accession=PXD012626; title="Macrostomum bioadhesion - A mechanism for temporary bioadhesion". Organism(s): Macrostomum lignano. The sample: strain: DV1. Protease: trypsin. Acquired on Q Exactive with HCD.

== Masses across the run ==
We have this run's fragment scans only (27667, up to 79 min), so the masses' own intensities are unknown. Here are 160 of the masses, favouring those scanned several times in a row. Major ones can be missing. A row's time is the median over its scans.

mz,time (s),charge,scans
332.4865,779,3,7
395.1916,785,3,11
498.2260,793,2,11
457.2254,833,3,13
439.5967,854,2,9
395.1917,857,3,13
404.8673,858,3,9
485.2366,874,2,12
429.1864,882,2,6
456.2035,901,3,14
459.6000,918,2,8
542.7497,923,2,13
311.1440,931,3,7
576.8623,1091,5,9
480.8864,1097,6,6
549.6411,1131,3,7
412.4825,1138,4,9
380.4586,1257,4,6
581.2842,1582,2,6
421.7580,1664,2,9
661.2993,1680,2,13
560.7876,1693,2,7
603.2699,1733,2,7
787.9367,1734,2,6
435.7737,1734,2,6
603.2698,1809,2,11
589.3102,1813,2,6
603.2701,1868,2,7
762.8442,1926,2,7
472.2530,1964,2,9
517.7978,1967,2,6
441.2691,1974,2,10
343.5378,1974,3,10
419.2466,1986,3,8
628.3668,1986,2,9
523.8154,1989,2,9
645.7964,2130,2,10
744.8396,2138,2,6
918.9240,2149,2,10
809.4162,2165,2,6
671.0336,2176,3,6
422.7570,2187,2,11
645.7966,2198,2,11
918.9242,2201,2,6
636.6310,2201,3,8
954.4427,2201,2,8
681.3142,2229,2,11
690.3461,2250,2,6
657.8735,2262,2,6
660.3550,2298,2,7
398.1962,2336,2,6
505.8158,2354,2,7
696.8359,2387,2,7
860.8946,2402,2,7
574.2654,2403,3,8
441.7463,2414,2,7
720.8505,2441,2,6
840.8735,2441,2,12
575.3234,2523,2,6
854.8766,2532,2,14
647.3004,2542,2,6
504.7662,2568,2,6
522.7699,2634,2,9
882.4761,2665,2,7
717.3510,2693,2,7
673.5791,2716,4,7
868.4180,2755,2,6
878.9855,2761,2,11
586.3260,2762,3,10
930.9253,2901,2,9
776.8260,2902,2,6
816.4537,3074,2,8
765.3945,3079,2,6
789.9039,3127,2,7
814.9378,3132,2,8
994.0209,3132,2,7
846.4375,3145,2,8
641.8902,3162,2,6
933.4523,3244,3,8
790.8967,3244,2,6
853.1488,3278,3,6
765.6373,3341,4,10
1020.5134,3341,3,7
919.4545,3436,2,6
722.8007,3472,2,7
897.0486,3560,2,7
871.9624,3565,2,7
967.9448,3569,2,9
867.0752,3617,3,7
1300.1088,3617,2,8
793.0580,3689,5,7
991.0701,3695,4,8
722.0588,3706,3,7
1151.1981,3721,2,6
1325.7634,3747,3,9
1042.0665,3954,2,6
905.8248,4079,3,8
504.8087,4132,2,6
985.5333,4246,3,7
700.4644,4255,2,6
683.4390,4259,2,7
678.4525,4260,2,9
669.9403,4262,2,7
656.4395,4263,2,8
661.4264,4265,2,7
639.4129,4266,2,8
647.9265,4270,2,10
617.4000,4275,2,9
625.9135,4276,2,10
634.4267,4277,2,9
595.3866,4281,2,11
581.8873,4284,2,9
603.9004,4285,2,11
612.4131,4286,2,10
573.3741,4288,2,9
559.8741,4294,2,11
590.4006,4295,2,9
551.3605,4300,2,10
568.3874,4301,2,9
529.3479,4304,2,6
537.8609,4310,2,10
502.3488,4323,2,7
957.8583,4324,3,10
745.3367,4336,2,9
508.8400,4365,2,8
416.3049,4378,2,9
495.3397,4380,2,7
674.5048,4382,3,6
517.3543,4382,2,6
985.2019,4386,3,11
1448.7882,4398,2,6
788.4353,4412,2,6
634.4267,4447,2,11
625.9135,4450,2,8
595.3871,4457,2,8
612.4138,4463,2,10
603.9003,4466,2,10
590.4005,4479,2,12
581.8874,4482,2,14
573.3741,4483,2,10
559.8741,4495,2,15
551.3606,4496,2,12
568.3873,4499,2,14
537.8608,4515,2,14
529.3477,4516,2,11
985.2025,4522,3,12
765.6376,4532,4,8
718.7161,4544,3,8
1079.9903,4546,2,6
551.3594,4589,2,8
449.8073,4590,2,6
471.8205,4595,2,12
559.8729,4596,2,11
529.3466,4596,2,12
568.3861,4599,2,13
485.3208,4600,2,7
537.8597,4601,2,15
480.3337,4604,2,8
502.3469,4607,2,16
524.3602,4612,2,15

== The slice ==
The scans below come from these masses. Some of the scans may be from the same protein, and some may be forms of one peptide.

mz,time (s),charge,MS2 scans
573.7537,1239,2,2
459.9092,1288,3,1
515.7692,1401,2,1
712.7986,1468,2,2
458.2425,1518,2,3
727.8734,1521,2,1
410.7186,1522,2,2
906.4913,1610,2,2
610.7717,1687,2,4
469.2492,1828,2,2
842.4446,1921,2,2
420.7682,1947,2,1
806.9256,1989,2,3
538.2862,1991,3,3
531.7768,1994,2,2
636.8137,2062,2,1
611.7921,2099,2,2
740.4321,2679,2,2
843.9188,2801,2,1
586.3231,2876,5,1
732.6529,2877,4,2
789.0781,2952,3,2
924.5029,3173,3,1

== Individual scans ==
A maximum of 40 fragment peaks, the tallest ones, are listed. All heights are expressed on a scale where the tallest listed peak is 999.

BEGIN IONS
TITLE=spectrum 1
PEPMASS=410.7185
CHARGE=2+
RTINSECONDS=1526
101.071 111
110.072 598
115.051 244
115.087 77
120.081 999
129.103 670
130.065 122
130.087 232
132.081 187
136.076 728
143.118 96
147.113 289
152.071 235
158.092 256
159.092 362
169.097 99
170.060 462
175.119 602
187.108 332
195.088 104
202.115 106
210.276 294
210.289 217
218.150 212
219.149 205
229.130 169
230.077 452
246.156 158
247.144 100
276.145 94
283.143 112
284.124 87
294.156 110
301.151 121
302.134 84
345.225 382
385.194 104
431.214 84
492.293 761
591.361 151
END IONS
Peak assignments: {"b2": 115.051, "Imm-F": 120.081, "y1-NH3": 158.092, "y1": 175.119, "y2-NH3": 229.130, "b3": 230.077, "y2": 246.156, "y3": 345.225, "y4": 492.293, "y5": 591.361}
Assignment: GGDVFVAR
ID confidence: secure, 99%
Alternatives: -

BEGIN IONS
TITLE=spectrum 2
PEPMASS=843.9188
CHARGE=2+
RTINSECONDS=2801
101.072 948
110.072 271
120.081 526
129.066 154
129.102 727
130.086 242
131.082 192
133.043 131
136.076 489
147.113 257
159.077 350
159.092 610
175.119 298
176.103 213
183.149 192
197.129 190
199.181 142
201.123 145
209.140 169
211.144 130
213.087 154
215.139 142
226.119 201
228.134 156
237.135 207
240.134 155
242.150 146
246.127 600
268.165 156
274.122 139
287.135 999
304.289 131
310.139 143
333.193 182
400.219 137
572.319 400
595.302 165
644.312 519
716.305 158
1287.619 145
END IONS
Peak assignments: {"Imm-Q": 101.072, "Imm-F": 120.081, "y1-H2O": 129.102, "y1-NH3": 130.086, "a2": 131.082, "y1": 147.113, "b2": 159.077, "Imm-W": 159.092, "internal APA": 240.134, "b3": 287.135, "internal PPD": 310.139, "y2": 333.193, "b4": 400.219, "y5": 572.319, "y12^2": 644.312, "y12": 1287.619}
Assignment: TGQLPPDGFMAPAAWK
ID confidence: probable, 90%
Alternatives: -

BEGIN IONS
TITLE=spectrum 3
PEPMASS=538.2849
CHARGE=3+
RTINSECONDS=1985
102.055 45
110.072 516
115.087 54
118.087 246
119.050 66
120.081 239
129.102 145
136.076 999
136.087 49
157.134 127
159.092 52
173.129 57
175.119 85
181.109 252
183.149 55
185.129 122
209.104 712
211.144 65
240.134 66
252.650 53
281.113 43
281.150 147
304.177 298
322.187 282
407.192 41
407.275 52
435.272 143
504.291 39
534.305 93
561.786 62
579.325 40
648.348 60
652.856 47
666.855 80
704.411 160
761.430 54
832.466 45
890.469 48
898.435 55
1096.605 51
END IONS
Peak assignments: {"Imm-H": 110.072, "y1": 118.087, "Imm-Y": 136.076, "internal AL-CO": 157.134, "a2": 181.109, "internal PL-CO": 183.149, "internal AL": 185.129, "b2": 209.104, "internal PL": 211.144, "b5-H2O^2": 252.650, "y2": 281.150, "b3-H2O": 304.177, "b3": 322.187, "a4": 407.275, "b4": 435.272, "b5-H2O": 504.291, "b11^2": 561.786, "b6": 579.325, "b7-H2O": 648.348, "b13^2": 666.855, "y6": 704.411, "y7": 832.466}
Assignment: HALISGSDQGRPLYV
ID confidence: secure, 99%
Alternatives: -

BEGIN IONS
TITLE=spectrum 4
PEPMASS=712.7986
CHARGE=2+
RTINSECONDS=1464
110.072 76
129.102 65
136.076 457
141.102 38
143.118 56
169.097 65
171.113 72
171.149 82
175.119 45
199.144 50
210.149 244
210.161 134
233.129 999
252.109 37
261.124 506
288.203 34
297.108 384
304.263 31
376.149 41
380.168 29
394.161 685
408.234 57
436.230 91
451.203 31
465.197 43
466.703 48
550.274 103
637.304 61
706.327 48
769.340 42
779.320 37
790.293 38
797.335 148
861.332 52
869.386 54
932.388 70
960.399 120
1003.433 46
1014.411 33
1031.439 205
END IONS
Peak assignments: {"Imm-H": 110.072, "Imm-Y": 136.076, "internal AP-CO": 141.102, "a2": 143.118, "internal AP": 169.097, "b2": 171.113, "internal PY-CO": 233.129, "internal HN": 252.109, "internal PY": 261.124, "y2": 297.108, "y3-H2O": 376.149, "internal AGHN": 380.168, "y3": 394.161, "a5": 408.234, "b5": 436.230, "y4": 465.197, "b6": 550.274, "b7": 637.304, "a8": 769.340, "b8-H2O": 779.320, "b8": 797.335, "b9": 960.399, "b10-NH3": 1014.411, "b10": 1031.439}
Assignment: VAAGHNSC[Carbamidomethyl]YAPYD
ID confidence: secure, 99%
Alternatives: -

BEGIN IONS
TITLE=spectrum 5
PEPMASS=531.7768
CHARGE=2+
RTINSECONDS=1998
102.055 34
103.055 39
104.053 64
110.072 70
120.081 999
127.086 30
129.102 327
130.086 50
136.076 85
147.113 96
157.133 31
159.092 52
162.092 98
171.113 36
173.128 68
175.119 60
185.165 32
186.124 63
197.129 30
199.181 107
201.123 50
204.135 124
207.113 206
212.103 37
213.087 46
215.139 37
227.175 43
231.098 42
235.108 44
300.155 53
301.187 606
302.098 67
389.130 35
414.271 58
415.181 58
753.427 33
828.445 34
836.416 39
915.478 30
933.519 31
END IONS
Peak assignments: {"Imm-E": 102.055, "Imm-F": 120.081, "y1-H2O": 129.102, "y1-NH3": 130.086, "y1": 147.113, "y2-H2O": 186.124, "internal LL-CO": 199.181, "y2": 204.135, "a2": 207.113, "internal LL": 227.175, "b2": 235.108, "internal GEL": 300.155, "y3": 301.187, "internal DGE": 302.098, "internal SDGE": 389.130, "y4": 414.271, "internal DGEL": 415.181, "y8": 828.445, "y9": 915.478}
Assignment: FSDGELLPGK
ID confidence: secure, 99%
Alternatives: -

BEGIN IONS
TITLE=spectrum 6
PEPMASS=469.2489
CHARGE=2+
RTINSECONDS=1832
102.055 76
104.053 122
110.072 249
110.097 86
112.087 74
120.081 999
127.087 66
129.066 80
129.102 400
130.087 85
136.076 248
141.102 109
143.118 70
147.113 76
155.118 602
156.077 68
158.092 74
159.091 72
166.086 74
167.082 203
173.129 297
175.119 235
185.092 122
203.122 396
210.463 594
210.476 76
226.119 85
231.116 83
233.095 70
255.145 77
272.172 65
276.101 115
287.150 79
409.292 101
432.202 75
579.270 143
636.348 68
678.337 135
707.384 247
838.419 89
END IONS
Peak assignments: {"Imm-M": 104.053, "Imm-R-NH3": 112.087, "Imm-F": 120.081, "y1-NH3": 158.092, "y1": 175.119, "a2": 203.122, "b2": 231.116, "y5": 636.348, "y6": 707.384, "y7": 838.419}
Assignment: VMATNVFR
ID confidence: probable, 95%
Alternatives: -

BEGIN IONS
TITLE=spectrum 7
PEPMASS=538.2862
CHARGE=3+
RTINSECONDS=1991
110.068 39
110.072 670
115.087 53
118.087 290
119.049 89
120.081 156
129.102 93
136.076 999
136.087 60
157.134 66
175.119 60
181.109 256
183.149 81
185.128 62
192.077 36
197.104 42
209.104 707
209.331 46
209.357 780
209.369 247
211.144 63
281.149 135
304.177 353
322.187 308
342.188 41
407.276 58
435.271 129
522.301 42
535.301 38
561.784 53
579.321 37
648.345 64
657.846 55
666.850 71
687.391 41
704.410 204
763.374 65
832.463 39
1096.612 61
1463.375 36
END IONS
The same precursor as scan 3 and at about the same time. Shared peaks include that scan's b4, b6, b11^2, b13^2, y1, y2, y6 and y7.
Peak assignments: {"Imm-H": 110.072, "y1": 118.087, "Imm-Y": 136.076, "internal AL-CO": 157.134, "a2": 181.109, "internal PL-CO": 183.149, "internal AL": 185.128, "b2": 209.104, "internal PL": 211.144, "y2": 281.149, "b3-H2O": 304.177, "b3": 322.187, "internal QGR": 342.188, "a4": 407.276, "b4": 435.271, "b5": 522.301, "b11^2": 561.784, "b6": 579.321, "b7-H2O": 648.345, "b13-H2O^2": 657.846, "b13^2": 666.850, "y6-NH3": 687.391, "y6": 704.410, "b8-H2O": 763.374, "y7": 832.463}
Assignment: HALISGSDQGRPLYV
ID confidence: secure, 99%
Alternatives: -

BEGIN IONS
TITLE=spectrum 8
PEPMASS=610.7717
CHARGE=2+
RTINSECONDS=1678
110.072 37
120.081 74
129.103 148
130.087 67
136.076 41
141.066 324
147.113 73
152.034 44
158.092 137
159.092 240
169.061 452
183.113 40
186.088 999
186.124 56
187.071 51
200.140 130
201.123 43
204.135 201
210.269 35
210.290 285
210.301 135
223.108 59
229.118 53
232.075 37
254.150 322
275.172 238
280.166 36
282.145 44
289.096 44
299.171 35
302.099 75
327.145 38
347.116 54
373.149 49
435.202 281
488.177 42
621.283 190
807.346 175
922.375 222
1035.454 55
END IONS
Peak assignments: {"y1-H2O": 129.103, "y1-NH3": 130.087, "y1": 147.113, "a2": 158.092, "Imm-W": 159.092, "b2-NH3": 169.061, "b2": 186.088, "y2-H2O": 186.124, "internal GE": 187.071, "internal ID-CO": 201.123, "y2": 204.135, "internal ID": 229.118, "internal C[Carbamidomethyl]A": 232.075, "y3": 275.172, "b3-NH3": 282.145, "internal C[Carbamidomethyl]AG": 289.096, "b3": 299.171, "internal DGE": 302.099, "internal WC[Carbamidomethyl]": 347.116, "internal GEW": 373.149, "y4": 435.202, "internal DGEW": 488.177, "y5": 621.283, "y7": 807.346, "y8": 922.375, "y9": 1035.454}
Assignment: ANIDGEWC[Carbamidomethyl]AGK
ID confidence: secure, 99%
Alternatives: -

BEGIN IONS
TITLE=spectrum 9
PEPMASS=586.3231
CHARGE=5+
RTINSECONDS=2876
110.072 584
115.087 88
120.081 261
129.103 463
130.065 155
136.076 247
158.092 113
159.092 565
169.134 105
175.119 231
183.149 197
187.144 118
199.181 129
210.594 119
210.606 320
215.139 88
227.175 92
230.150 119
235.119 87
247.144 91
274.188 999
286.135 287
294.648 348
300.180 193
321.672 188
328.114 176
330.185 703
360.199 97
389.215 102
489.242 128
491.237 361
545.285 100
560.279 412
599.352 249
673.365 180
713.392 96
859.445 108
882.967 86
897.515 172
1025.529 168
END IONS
Peak assignments: {"Imm-H": 110.072, "Imm-Y": 136.076, "y1-NH3": 158.092, "Imm-W": 159.092, "y1": 175.119, "internal LL-CO": 199.181, "internal LL": 227.175, "internal TK": 230.150, "internal HP": 235.119, "y2": 274.188, "b5-NH3^2": 286.135, "b5^2": 294.648, "y5^2": 300.180, "internal PDD": 328.114, "y3": 389.215, "b4": 491.237, "y5": 599.352, "y16^2": 882.967, "y9": 1025.529}
Assignment: GYRNPVLLLHPLGGWTKPDDVPLDVR
ID confidence: probable, 90%
Alternatives: -

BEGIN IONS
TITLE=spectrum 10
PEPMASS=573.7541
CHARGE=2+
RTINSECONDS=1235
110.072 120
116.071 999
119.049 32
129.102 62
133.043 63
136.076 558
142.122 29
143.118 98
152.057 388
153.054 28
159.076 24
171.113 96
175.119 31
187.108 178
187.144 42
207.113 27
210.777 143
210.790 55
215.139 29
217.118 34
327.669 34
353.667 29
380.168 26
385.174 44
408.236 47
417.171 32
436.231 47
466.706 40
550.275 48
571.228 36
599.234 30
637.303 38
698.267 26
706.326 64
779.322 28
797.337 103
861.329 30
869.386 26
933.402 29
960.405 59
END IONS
Compared with scan 4, the neutral mass is about 278.09 Da lighter. Shared peaks include scan 4's b2, b5, b6, b7, b8 and b9. Moved by the same mass: that scan's y3 to 116.071 (y1 here), y4 to 187.108 (y2 here).
Peak assignments: {"Imm-H": 110.072, "y1": 116.071, "Imm-C(cam)": 133.043, "Imm-Y": 136.076, "a2": 143.118, "b2": 171.113, "y2": 187.108, "internal AGHN": 380.168, "a5": 408.236, "b5": 436.231, "b6": 550.275, "b7": 637.303, "b8-H2O": 779.322, "b8": 797.337, "b9": 960.405}
Assignment: VAAGHNSC[Carbamidomethyl]YAP
ID confidence: secure, 99%
Alternatives: -

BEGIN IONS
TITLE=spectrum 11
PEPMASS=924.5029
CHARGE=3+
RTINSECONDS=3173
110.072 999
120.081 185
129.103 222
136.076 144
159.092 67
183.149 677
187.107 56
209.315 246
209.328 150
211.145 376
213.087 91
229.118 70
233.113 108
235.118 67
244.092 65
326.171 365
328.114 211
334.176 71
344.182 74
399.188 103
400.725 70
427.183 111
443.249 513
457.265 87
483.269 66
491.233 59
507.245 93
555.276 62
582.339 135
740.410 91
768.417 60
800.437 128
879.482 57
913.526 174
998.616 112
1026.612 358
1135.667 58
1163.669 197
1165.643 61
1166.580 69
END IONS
Peak assignments: {"Imm-H": 110.072, "Imm-Y": 136.076, "Imm-W": 159.092, "internal PL-CO": 183.149, "internal PL": 211.145, "internal PD": 213.087, "internal LD": 229.118, "y2": 233.113, "internal HP": 235.118, "internal PLD": 326.171, "internal PDD": 328.114, "b6^2": 344.182, "b7^2": 400.725, "internal PDDV": 427.183, "y4": 443.249, "b8^2": 457.265, "b4": 491.233, "b10^2": 582.339, "b7": 800.437, "b16-NH3^2": 879.482, "b8": 913.526, "a9": 998.616, "b9": 1026.612, "a10": 1135.667, "b10": 1163.669}
Assignment: GYRNPVLLLHPLGGWTKPDDVPLDV
ID confidence: probable, 90%
Alternatives: -

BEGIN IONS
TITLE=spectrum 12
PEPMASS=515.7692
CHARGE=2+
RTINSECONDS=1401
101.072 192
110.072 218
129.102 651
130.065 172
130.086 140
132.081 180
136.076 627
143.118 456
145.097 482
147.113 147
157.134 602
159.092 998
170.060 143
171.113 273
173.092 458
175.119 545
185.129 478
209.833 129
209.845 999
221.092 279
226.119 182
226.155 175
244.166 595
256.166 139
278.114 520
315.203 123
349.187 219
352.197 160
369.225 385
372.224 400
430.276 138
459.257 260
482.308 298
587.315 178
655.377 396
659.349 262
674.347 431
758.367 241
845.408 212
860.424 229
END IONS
Peak assignments: {"y1-H2O": 129.102, "y1-NH3": 130.086, "a2": 143.118, "y1": 147.113, "Imm-W": 159.092, "b2": 171.113, "y2-H2O": 226.155, "y2": 244.166, "y3": 315.203, "y6": 587.315, "y7": 674.347, "y8": 860.424}
Assignment: VAWSGNTAPK
ID confidence: secure, 99%
Alternatives: -

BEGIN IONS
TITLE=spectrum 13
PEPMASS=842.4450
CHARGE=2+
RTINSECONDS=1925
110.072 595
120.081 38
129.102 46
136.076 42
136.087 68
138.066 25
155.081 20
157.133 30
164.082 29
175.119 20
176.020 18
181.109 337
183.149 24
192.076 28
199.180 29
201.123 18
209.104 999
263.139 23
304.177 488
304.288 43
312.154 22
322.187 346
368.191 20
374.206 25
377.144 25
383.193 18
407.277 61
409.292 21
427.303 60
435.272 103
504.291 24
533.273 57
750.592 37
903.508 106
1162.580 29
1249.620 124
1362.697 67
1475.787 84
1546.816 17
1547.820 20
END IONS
Relative to scan 7, the neutral mass is about 71.04 Da heavier. Shared peaks include scan 7's b2, b3 and b4. Shifted by that mass: scan 7's y7 to 903.508 (y8 here).
Peak assignments: {"Imm-H": 110.072, "Imm-Y": 136.076, "a2": 181.109, "internal IS": 201.123, "b2": 209.104, "internal YV": 263.139, "b3-H2O": 304.177, "b3": 322.187, "internal PLY": 374.206, "a4": 407.277, "b4": 435.272, "b5-H2O": 504.291, "y8": 903.508, "y11": 1162.580, "y12": 1249.620, "y13": 1362.697, "y14": 1475.787, "y15": 1546.816, "y15 isotope": 1547.820}
Assignment: HALISGSDQGRPLYVA
ID confidence: probable, 90%
Alternatives: -

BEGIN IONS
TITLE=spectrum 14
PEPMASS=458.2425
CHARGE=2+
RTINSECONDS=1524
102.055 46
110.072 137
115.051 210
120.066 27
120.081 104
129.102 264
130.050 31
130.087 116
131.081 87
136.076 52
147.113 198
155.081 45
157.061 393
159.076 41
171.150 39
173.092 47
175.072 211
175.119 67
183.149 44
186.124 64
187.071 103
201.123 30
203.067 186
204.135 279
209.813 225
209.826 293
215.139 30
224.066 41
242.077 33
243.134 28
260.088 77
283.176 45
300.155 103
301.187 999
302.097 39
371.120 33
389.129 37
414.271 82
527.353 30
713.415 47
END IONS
Relative to scan 5, this peptide measures about 147.07 Da lighter. Recurring here: that scan's y1, y2, y3 and y4.
Peak assignments: {"Imm-E": 102.055, "y1-H2O": 129.102, "y1-NH3": 130.087, "y1": 147.113, "internal PG": 155.081, "internal GE-CO": 159.076, "a2": 175.072, "y2-H2O": 186.124, "internal GE": 187.071, "b2": 203.067, "y2": 204.135, "internal EL-CO": 215.139, "b3-H2O": 242.077, "internal EL": 243.134, "b3": 260.088, "y3-H2O": 283.176, "internal GEL": 300.155, "y3": 301.187, "internal DGE": 302.097, "b4-H2O": 371.120, "b4": 389.129, "y4": 414.271, "y5": 527.353, "y7": 713.415}
Assignment: SDGELLPGK
ID confidence: secure, 99%
Alternatives: -

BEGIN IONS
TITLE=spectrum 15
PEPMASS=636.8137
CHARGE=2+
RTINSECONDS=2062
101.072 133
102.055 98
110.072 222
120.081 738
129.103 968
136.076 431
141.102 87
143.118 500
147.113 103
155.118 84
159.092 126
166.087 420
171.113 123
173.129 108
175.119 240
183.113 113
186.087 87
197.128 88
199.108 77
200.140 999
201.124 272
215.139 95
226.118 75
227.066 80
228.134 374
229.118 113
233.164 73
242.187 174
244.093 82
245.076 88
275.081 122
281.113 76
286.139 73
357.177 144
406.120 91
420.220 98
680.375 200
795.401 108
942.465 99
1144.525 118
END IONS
Peak assignments: {"Imm-F": 120.081, "y1": 175.119, "b2-NH3": 199.108, "y4": 420.220, "y6": 680.375, "y7": 795.401, "y8": 942.465, "y10": 1144.525}
Assignment: KSDFDFISGTR
ID confidence: secure, 99%
Alternatives: -

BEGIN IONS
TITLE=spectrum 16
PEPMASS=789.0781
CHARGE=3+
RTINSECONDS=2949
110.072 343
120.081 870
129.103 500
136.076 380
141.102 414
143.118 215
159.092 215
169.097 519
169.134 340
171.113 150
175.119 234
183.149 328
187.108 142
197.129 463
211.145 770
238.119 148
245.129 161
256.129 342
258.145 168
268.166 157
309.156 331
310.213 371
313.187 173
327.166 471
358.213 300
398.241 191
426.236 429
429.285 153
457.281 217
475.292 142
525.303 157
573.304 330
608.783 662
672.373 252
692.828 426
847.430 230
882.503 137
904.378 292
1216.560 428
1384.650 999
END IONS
Peak assignments: {"Imm-F": 120.081, "Imm-Y": 136.076, "internal PA-CO": 141.102, "internal AV-CO": 143.118, "Imm-W": 159.092, "internal PA": 169.097, "a2": 169.134, "internal AV": 171.113, "y1": 175.119, "internal PL-CO": 183.149, "b2": 197.129, "internal PL": 211.145, "internal PAS-H2O": 238.119, "internal FP": 245.129, "internal PAS": 256.129, "internal SAV": 258.145, "b3": 268.166, "internal PLV": 310.213, "internal PSK": 313.187, "internal PASA": 327.166, "internal FPL": 358.213, "a5": 398.241, "b5": 426.236, "internal VFPL": 457.281, "b6": 525.303, "internal PASAVF": 573.304, "y9^2": 608.783, "b7": 672.373, "y11^2": 692.828, "y14^2": 847.430, "b9": 882.503, "y6": 904.378, "y9": 1216.560, "y11": 1384.650}
Assignment: VPASAVFPLVPAPSKGC[Carbamidomethyl]YYWR
ID confidence: secure, 99%
Alternatives: -

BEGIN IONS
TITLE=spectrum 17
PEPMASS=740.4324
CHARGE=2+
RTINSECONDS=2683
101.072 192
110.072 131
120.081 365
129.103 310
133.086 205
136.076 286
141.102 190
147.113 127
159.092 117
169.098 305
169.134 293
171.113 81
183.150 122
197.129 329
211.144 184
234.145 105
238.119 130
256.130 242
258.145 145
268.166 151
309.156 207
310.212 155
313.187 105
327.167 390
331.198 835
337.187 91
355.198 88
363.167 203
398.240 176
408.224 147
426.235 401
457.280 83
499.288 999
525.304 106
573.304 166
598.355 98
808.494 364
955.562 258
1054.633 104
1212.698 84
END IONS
Against scan 16, this peptide measures about 885.36 Da lighter. Recurring here: that scan's b2, b3, b5 and b6. Moved by the same mass: that scan's y9 to 331.198 (y3 here), y11 to 499.288 (y5 here).
Peak assignments: {"Imm-F": 120.081, "y1-H2O": 129.103, "internal PA-CO": 141.102, "y1": 147.113, "internal PA": 169.098, "a2": 169.134, "internal AV": 171.113, "internal PL-CO": 183.150, "b2": 197.129, "internal PL": 211.144, "y2": 234.145, "internal PAS-H2O": 238.119, "internal PAS": 256.130, "internal SAV": 258.145, "b3": 268.166, "internal PLV": 310.212, "y3-H2O": 313.187, "internal PASA": 327.167, "y3": 331.198, "b4-H2O": 337.187, "b4": 355.198, "a5": 398.240, "b5-H2O": 408.224, "b5": 426.235, "internal VFPL": 457.280, "y5": 499.288, "b6": 525.304, "internal PASAVF": 573.304, "y6": 598.355, "y8": 808.494, "y9": 955.562, "y10": 1054.633, "y12": 1212.698}
Assignment: VPASAVFPLVPAPSK
ID confidence: secure, 99%
Alternatives: -

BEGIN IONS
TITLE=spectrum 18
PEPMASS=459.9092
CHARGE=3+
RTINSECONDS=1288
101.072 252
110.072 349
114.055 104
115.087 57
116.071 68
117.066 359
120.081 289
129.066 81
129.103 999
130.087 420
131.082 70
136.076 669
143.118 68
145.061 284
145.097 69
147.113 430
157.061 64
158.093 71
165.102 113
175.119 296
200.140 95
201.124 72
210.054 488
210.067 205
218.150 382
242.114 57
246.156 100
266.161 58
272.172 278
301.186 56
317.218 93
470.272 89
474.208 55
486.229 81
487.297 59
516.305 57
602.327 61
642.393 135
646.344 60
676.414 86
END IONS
Peak assignments: {"Imm-Q": 101.072, "a2": 117.066, "y1-H2O": 129.103, "y1-NH3": 130.087, "Imm-Y": 136.076, "b2": 145.061, "y1": 147.113, "y2-H2O": 200.140, "y2-NH3": 201.124, "y2": 218.150, "y3": 317.218, "y9^2": 516.305}
Assignment: SGSDQGRPLYVAK
ID confidence: probable, 90%
Alternatives: -

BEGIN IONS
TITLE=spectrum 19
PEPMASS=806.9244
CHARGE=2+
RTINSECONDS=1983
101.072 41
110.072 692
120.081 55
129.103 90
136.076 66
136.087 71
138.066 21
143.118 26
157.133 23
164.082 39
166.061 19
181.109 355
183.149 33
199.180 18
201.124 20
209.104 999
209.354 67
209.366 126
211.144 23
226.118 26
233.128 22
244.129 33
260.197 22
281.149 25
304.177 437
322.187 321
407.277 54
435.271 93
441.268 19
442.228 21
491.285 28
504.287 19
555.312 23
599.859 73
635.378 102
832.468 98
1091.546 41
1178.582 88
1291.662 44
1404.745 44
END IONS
Same neutral mass as scan 3, in a different charge state and at about the same time. The peaks in common include scan 3's b2, b3, b4, y2 and y7.
Peak assignments: {"Imm-Q": 101.072, "Imm-H": 110.072, "Imm-Y": 136.076, "a2": 181.109, "internal PL-CO": 183.149, "internal IS": 201.124, "b2": 209.104, "internal PL": 211.144, "y2": 281.149, "b3-H2O": 304.177, "b3": 322.187, "a4": 407.277, "b4": 435.271, "y4": 491.285, "b5-H2O": 504.287, "y7": 832.468, "y10": 1091.546, "y11": 1178.582, "y12": 1291.662, "y13": 1404.745}
Assignment: HALISGSDQGRPLYV
ID confidence: secure, 99%
Alternatives: -

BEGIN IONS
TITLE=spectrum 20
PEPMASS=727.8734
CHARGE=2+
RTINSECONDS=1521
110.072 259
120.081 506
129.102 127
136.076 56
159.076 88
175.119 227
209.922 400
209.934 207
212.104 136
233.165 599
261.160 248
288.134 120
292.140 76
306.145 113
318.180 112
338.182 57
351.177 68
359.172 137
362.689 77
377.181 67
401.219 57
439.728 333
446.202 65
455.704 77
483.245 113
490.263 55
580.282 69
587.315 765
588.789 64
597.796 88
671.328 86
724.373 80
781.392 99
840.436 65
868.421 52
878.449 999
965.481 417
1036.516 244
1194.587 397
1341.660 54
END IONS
Peak assignments: {"Imm-H": 110.072, "Imm-F": 120.081, "internal GT": 159.076, "y1": 175.119, "a2": 233.165, "b2": 261.160, "internal FGT-H2O": 288.134, "internal PGH": 292.140, "internal FGT": 306.145, "b3": 318.180, "internal FGTA": 377.181, "b4-H2O": 401.219, "y8^2": 439.728, "b10^2": 483.245, "b5": 490.263, "y5": 587.315, "y12-H2O^2": 588.789, "y12^2": 597.796, "y13^2": 671.328, "y6": 724.373, "y7": 781.392, "a9": 840.436, "b9": 868.421, "y8": 878.449, "b10": 965.481, "y10": 1036.516, "y12": 1194.587, "y13": 1341.660}
Assignment: IFGTASPGHPSVER
ID confidence: secure, 99%
Alternatives: -

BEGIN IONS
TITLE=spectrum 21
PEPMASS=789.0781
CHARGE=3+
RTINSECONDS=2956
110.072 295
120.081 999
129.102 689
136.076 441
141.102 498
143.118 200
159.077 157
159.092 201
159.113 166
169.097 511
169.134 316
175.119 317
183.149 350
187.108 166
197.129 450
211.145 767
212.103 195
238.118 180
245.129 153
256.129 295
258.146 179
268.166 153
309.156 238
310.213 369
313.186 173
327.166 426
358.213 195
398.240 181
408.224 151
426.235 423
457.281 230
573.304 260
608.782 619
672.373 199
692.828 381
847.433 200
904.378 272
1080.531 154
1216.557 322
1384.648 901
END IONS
The same precursor as scan 16 and at about the same time. Shared peaks include that scan's b7, y1, y6, y9, y9^2, y11, y11^2 and y14^2.
Peak assignments: {"Imm-F": 120.081, "Imm-Y": 136.076, "internal PA-CO": 141.102, "internal AS": 159.077, "Imm-W": 159.092, "internal PA": 169.097, "a2": 169.134, "y1": 175.119, "internal PL-CO": 183.149, "b2": 197.129, "internal PL": 211.145, "internal PAS-H2O": 238.118, "internal FP": 245.129, "internal PAS": 256.129, "internal SAV": 258.146, "b3": 268.166, "internal PLV": 310.213, "internal PSK": 313.186, "internal PASA": 327.166, "internal FPL": 358.213, "a5": 398.240, "b5-H2O": 408.224, "b5": 426.235, "internal VFPL": 457.281, "internal PASAVF": 573.304, "y9^2": 608.782, "b7": 672.373, "y11^2": 692.828, "y14^2": 847.433, "y6": 904.378, "y9": 1216.557, "y11": 1384.648}
Assignment: VPASAVFPLVPAPSKGC[Carbamidomethyl]YYWR
ID confidence: probable, 90%
Alternatives: -

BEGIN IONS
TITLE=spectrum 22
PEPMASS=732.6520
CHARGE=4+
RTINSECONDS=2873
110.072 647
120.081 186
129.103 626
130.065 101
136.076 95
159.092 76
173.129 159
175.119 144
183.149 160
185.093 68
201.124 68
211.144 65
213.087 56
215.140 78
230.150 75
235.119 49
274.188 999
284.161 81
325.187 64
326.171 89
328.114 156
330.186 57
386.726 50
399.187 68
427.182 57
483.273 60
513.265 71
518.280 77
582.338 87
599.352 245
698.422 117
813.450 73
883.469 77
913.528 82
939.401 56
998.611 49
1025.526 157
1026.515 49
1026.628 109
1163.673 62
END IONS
The same neutral mass as scan 9, in a different charge state and at about the same time. The peaks in common include scan 9's y1, y2, y5 and y9.
Peak assignments: {"Imm-H": 110.072, "Imm-Y": 136.076, "Imm-W": 159.092, "y1": 175.119, "internal PL-CO": 183.149, "internal PD-CO": 185.093, "internal PL": 211.144, "internal PD": 213.087, "internal TK": 230.150, "internal HP": 235.119, "y2": 274.188, "internal PLGG": 325.187, "internal PLD": 326.171, "internal PDD": 328.114, "internal PDDV": 427.182, "y9^2": 513.265, "b10^2": 582.338, "y5": 599.352, "y6": 698.422, "y7": 813.450, "b8": 913.528, "y9": 1025.526, "b10": 1163.673}
Assignment: GYRNPVLLLHPLGGWTKPDDVPLDVR
ID confidence: probable, 90%
Alternatives: -

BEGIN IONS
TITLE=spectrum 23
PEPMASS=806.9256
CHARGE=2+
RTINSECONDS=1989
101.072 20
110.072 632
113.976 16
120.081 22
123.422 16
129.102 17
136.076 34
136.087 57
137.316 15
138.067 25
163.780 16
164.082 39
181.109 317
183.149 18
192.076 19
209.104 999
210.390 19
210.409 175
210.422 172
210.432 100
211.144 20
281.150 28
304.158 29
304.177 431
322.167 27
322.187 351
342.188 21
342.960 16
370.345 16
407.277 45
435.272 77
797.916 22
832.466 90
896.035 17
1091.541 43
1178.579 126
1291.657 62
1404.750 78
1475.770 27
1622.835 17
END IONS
Same neutral mass as scan 7, in a different charge state and at about the same time. The peaks in common include scan 7's b2, b3, b4, y2 and y7.
Peak assignments: {"Imm-Q": 101.072, "Imm-H": 110.072, "Imm-Y": 136.076, "a2": 181.109, "internal PL-CO": 183.149, "b2": 209.104, "internal PL": 211.144, "y2": 281.150, "b3-H2O": 304.177, "b3": 322.187, "internal QGR": 342.188, "a4": 407.277, "b4": 435.272, "prec-H2O^2": 797.916, "y7": 832.466, "y10": 1091.541, "y11": 1178.579, "y12": 1291.657, "y13": 1404.750, "y14": 1475.770}
Assignment: HALISGSDQGRPLYV
ID confidence: secure, 99%
Alternatives: -

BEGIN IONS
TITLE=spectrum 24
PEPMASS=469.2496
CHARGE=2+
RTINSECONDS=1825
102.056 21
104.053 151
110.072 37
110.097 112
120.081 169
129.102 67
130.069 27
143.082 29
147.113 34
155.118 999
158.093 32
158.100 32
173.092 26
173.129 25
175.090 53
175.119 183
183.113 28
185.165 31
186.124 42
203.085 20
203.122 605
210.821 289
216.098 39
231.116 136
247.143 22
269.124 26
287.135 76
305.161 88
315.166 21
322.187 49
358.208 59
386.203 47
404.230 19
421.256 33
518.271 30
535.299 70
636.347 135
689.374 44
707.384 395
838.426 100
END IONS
The same precursor as scan 6 and at about the same time. Shared peaks include that scan's b2, y1, y5, y6 and y7.
Peak assignments: {"Imm-M": 104.053, "Imm-F": 120.081, "y1-NH3": 158.093, "internal AT": 173.092, "internal MA-CO": 175.090, "y1": 175.119, "internal MA": 203.085, "a2": 203.122, "internal TN": 216.098, "b2": 231.116, "internal VF": 247.143, "internal ATN-H2O": 269.124, "internal ATN": 287.135, "y2-NH3": 305.161, "internal TNV": 315.166, "y2": 322.187, "internal ATNV": 386.203, "y3-NH3": 404.230, "y3": 421.256, "y4-NH3": 518.271, "y4": 535.299, "y5": 636.347, "y6-H2O": 689.374, "y6": 707.384, "y7": 838.426}
Assignment: VMATNVFR
ID confidence: secure, 99%
Alternatives: -

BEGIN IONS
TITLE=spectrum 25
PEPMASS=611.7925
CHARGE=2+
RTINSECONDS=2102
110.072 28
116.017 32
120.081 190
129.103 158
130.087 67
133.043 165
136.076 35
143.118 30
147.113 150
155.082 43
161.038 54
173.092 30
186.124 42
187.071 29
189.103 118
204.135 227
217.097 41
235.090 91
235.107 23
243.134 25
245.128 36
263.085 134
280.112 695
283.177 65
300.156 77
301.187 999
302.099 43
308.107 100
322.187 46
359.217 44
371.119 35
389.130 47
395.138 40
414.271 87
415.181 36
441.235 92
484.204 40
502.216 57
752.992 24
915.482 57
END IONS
Compared with scan 5, this peptide measures about 160.03 Da heavier. Recurring here: that scan's y1, y2, y3, y4 and y9. Shifted by that mass: scan 5's b2 to 395.138 (b3 here).
Peak assignments: {"Imm-F": 120.081, "y1-H2O": 129.103, "y1-NH3": 130.087, "a1": 133.043, "y1": 147.113, "internal PG": 155.082, "y2-H2O": 186.124, "internal GE": 187.071, "y2": 204.135, "internal FS-H2O": 217.097, "internal FS": 235.107, "internal EL": 243.134, "a2": 280.112, "y3-H2O": 283.177, "internal GEL": 300.156, "y3": 301.187, "internal DGE": 302.099, "b2": 308.107, "internal SDGE": 389.130, "b3": 395.138, "y4": 414.271, "internal DGEL": 415.181, "y9": 915.482}
Assignment: C[Carbamidomethyl]FSDGELLPGK
ID confidence: secure, 99%
Alternatives: -

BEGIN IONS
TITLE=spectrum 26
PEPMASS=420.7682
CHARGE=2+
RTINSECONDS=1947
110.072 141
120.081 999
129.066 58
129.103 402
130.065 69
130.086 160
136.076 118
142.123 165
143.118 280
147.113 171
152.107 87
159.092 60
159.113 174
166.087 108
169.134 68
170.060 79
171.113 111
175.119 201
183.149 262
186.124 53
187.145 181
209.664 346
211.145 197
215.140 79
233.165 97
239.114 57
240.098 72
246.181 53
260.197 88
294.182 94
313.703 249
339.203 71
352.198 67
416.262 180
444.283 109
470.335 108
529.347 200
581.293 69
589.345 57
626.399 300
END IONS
Peak assignments: {"y1": 175.119, "a2": 187.145, "b2": 215.140, "b3-H2O": 294.182, "y5^2": 313.703, "internal PLQ": 339.203, "y3": 416.262, "y4": 529.347, "y5": 626.399}
Assignment: LTPLQLR
ID confidence: probable, 90%
Alternatives: -

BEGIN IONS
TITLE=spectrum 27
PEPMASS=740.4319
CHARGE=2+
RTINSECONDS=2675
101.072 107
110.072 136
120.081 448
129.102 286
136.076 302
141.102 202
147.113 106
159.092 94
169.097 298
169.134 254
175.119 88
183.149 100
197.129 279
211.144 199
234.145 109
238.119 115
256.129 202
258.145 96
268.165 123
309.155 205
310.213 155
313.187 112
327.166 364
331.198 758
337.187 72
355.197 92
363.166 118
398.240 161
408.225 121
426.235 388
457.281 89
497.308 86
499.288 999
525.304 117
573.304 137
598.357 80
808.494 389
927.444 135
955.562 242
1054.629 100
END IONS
The same precursor as scan 17 and at about the same time. The peaks in common include that scan's y1, y2, y3, y5, y6, y8, y9 and y10.
Peak assignments: {"Imm-F": 120.081, "y1-H2O": 129.102, "internal PA-CO": 141.102, "y1": 147.113, "internal PA": 169.097, "a2": 169.134, "internal PL-CO": 183.149, "b2": 197.129, "internal PL": 211.144, "y2": 234.145, "internal PAS-H2O": 238.119, "internal PAS": 256.129, "internal SAV": 258.145, "b3": 268.165, "internal PLV": 310.213, "y3-H2O": 313.187, "internal PASA": 327.166, "y3": 331.198, "b4-H2O": 337.187, "b4": 355.197, "a5": 398.240, "b5-H2O": 408.225, "b5": 426.235, "internal VFPL": 457.281, "a6": 497.308, "y5": 499.288, "b6": 525.304, "internal PASAVF": 573.304, "y6": 598.357, "y8": 808.494, "y9": 955.562, "y10": 1054.629}
Assignment: VPASAVFPLVPAPSK
ID confidence: secure, 99%
Alternatives: -

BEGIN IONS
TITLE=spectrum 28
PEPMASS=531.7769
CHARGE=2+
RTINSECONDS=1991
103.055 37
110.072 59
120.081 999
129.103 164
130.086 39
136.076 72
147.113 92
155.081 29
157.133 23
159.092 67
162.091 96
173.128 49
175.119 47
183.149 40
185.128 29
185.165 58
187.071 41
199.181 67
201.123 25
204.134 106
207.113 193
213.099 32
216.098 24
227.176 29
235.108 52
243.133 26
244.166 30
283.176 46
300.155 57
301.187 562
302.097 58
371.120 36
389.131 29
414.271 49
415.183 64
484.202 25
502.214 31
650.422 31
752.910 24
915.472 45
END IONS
Same precursor as scan 5 and at about the same time. Recurring here: scan 5's b2, y1, y2, y3, y4 and y9.
Peak assignments: {"Imm-F": 120.081, "y1-H2O": 129.103, "y1-NH3": 130.086, "y1": 147.113, "internal PG": 155.081, "internal GE": 187.071, "internal LL-CO": 199.181, "y2": 204.134, "a2": 207.113, "internal LL": 227.176, "b2": 235.108, "internal EL": 243.133, "y3-H2O": 283.176, "internal GEL": 300.155, "y3": 301.187, "internal DGE": 302.097, "internal SDGE": 389.131, "y4": 414.271, "internal DGEL": 415.183, "y9": 915.472}
Assignment: FSDGELLPGK
ID confidence: secure, 99%
Alternatives: -

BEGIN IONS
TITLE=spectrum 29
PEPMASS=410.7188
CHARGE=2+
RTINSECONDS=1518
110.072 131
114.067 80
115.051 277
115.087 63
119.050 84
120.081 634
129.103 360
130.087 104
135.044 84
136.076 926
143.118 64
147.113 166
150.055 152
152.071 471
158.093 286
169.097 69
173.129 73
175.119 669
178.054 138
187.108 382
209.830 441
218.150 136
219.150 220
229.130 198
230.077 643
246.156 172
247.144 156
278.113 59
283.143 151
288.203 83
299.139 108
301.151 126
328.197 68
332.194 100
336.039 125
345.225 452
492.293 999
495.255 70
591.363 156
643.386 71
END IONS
The same precursor as scan 1 and at about the same time. The peaks in common include that scan's b2, b3, y1, y2, y3, y4 and y5.
Peak assignments: {"b2": 115.051, "Imm-F": 120.081, "y1-NH3": 158.093, "y1": 175.119, "internal VF-CO": 219.150, "y2-NH3": 229.130, "b3": 230.077, "y2": 246.156, "internal VF": 247.144, "y3-NH3": 328.197, "y3": 345.225, "y4": 492.293, "y5": 591.363}
Assignment: GGDVFVAR
ID confidence: secure, 99%
Alternatives: -

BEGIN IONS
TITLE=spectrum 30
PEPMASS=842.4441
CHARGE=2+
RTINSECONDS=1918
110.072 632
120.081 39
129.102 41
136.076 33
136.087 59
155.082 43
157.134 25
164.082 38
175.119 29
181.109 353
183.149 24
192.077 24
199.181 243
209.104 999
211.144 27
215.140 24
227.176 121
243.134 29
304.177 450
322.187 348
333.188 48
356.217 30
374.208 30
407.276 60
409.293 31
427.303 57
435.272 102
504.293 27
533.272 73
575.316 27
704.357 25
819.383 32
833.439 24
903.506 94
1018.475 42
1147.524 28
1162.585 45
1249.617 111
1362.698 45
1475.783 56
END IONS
Same precursor as scan 13 and at about the same time. Recurring here: scan 13's b2, b3, b4, y8, y11, y12, y13 and y14.
Peak assignments: {"Imm-H": 110.072, "Imm-Y": 136.076, "a2": 181.109, "internal PL-CO": 183.149, "internal LI-CO": 199.181, "b2": 209.104, "internal PL": 211.144, "internal LI": 227.176, "b3-H2O": 304.177, "b3": 322.187, "internal PLY": 374.208, "a4": 407.276, "b4": 435.272, "b5-H2O": 504.293, "prec-H2O^2": 833.439, "y8": 903.506, "y11": 1162.585, "y12": 1249.617, "y13": 1362.698, "y14": 1475.783}
Assignment: HALISGSDQGRPLYVA
ID confidence: probable, 90%
Alternatives: -

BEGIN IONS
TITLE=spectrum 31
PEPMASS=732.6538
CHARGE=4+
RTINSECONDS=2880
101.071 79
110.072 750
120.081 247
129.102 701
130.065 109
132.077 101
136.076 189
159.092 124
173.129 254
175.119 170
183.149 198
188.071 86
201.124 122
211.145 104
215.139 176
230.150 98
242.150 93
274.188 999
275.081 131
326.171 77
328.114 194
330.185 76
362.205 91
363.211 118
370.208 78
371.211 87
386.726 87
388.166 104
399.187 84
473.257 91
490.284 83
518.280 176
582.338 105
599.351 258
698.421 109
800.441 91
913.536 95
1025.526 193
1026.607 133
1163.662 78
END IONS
Same neutral mass as scan 9, at another charge and at about the same time. Shared peaks include scan 9's y1, y2, y5 and y9.
Peak assignments: {"Imm-H": 110.072, "Imm-Y": 136.076, "Imm-W": 159.092, "y1": 175.119, "internal PL-CO": 183.149, "internal PL": 211.145, "internal TK": 230.150, "y2": 274.188, "internal PLD": 326.171, "internal PDD": 328.114, "b10^2": 582.338, "y5": 599.351, "y6": 698.421, "b7": 800.441, "y9": 1025.526, "b9": 1026.607, "b10": 1163.662}
Assignment: GYRNPVLLLHPLGGWTKPDDVPLDVR
ID confidence: probable, 90%
Alternatives: -

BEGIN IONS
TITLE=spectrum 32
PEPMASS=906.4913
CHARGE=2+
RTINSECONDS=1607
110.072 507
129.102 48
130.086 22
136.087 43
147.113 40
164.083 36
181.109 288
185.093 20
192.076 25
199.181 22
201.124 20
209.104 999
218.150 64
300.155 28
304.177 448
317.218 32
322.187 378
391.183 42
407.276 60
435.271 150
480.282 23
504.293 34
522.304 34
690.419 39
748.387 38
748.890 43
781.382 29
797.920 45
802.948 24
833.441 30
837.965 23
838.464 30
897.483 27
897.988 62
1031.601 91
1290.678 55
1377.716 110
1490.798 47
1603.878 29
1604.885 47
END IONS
Against scan 13, the neutral mass is about 128.09 Da heavier. The peaks in common include that scan's b2, b3 and b4. Shifted by that mass: scan 13's y8 to 1031.601 (y9 here), y11 to 1290.678 (y12 here), y12 to 1377.716 (y13 here), y13 to 1490.798 (y14 here), y14 to 1603.878 (y15 here).
Peak assignments: {"Imm-H": 110.072, "y1-H2O": 129.102, "y1-NH3": 130.086, "y1": 147.113, "a2": 181.109, "y2-NH3": 201.124, "b2": 209.104, "y2": 218.150, "b3-H2O": 304.177, "y3": 317.218, "b3": 322.187, "a4": 407.276, "b4": 435.271, "y4": 480.282, "b5-H2O": 504.293, "b5": 522.304, "y6": 690.419, "b14^2": 748.387, "b14^2 isotope": 748.890, "b8": 781.382, "b15^2": 797.920, "b16^2": 833.441, "y16^2": 837.965, "y16^2 isotope": 838.464, "prec-H2O^2": 897.483, "y9": 1031.601, "y12": 1290.678, "y13": 1377.716, "y14": 1490.798, "y15": 1603.878, "y15 isotope": 1604.885}
Assignment: HALISGSDQGRPLYVAK
ID confidence: secure, 99%
Alternatives: -

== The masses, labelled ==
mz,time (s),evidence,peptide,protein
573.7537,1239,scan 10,VAAGHNSC[Carbamidomethyl]YAP,Uncharacterized protein (A0A267ETW0)
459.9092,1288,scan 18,SGSDQGRPLYVAK,Uncharacterized protein (A0A267ETW0)
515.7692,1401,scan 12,VAWSGNTAPK,Uncharacterized protein (A0A267ETW0)
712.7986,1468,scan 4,VAAGHNSC[Carbamidomethyl]YAPYD,Uncharacterized protein (A0A267ETW0)
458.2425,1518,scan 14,SDGELLPGK,Uncharacterized protein (A0A267ETW0)
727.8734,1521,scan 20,IFGTASPGHPSVER,Uncharacterized protein (A0A267ESJ0)
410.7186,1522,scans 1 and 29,GGDVFVAR,Uncharacterized protein (A0A267ETW0)
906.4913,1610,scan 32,HALISGSDQGRPLYVAK,Uncharacterized protein (A0A267ETW0)
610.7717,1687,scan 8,ANIDGEWC[Carbamidomethyl]AGK,Uncharacterized protein (A0A267ETW0)
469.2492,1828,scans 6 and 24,VMATNVFR,Uncharacterized protein (A0A267ESJ0)
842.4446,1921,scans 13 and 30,HALISGSDQGRPLYVA,Uncharacterized protein (A0A267ETW0)
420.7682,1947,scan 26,LTPLQLR,Uncharacterized protein (A0A267ESJ0)
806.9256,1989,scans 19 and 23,HALISGSDQGRPLYV,Uncharacterized protein (A0A267ETW0)
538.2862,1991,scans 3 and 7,HALISGSDQGRPLYV,Uncharacterized protein (A0A267ETW0)
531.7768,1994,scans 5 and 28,FSDGELLPGK,Uncharacterized protein (A0A267ETW0)
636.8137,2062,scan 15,KSDFDFISGTR,Uncharacterized protein (A0A267ESJ0)
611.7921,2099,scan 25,C[Carbamidomethyl]FSDGELLPGK,Uncharacterized protein (A0A267ETW0)
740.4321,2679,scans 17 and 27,VPASAVFPLVPAPSK,WSC domain-containing protein (A0A267G7C1)
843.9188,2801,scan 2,TGQLPPDGFMAPAAWK,Uncharacterized protein (A0A267ESJ0)
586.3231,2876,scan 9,GYRNPVLLLHPLGGWTKPDDVPLDVR,Uncharacterized protein (A0A267ESJ0)
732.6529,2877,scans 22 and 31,GYRNPVLLLHPLGGWTKPDDVPLDVR,Uncharacterized protein (A0A267ESJ0)
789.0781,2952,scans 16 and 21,VPASAVFPLVPAPSKGC[Carbamidomethyl]YYWR,WSC domain-containing protein (A0A267G7C1)
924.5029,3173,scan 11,GYRNPVLLLHPLGGWTKPDDVPLDV,Uncharacterized protein (A0A267ESJ0)

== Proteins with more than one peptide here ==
- Scans 1, 3, 4, 5, 7, 8, 10, 12, 13, 14, 18, 19, 23, 25, 28, 29, 30 and 32: 12 peptides of Uncharacterized protein (BOX15_Mlig020479g1, A0A267ETW0). These scans cover residues 34-65 and 94-131 of its 164 residues.
- Scans 2, 6, 9, 11, 15, 20, 22, 24, 26 and 31: 7 peptides of Uncharacterized protein (BOX15_Mlig000002g2, A0A267ESJ0). These scans cover residues 13-20, 359-372, 402-408, 447-472, 585-595 and 602-617 of its 627 residues.
- Scans 16, 17, 21 and 27: 2 peptides of WSC domain-containing protein (BOX15_Mlig001653g2, A0A267G7C1). These scans cover residues 20-40 of its 242 residues.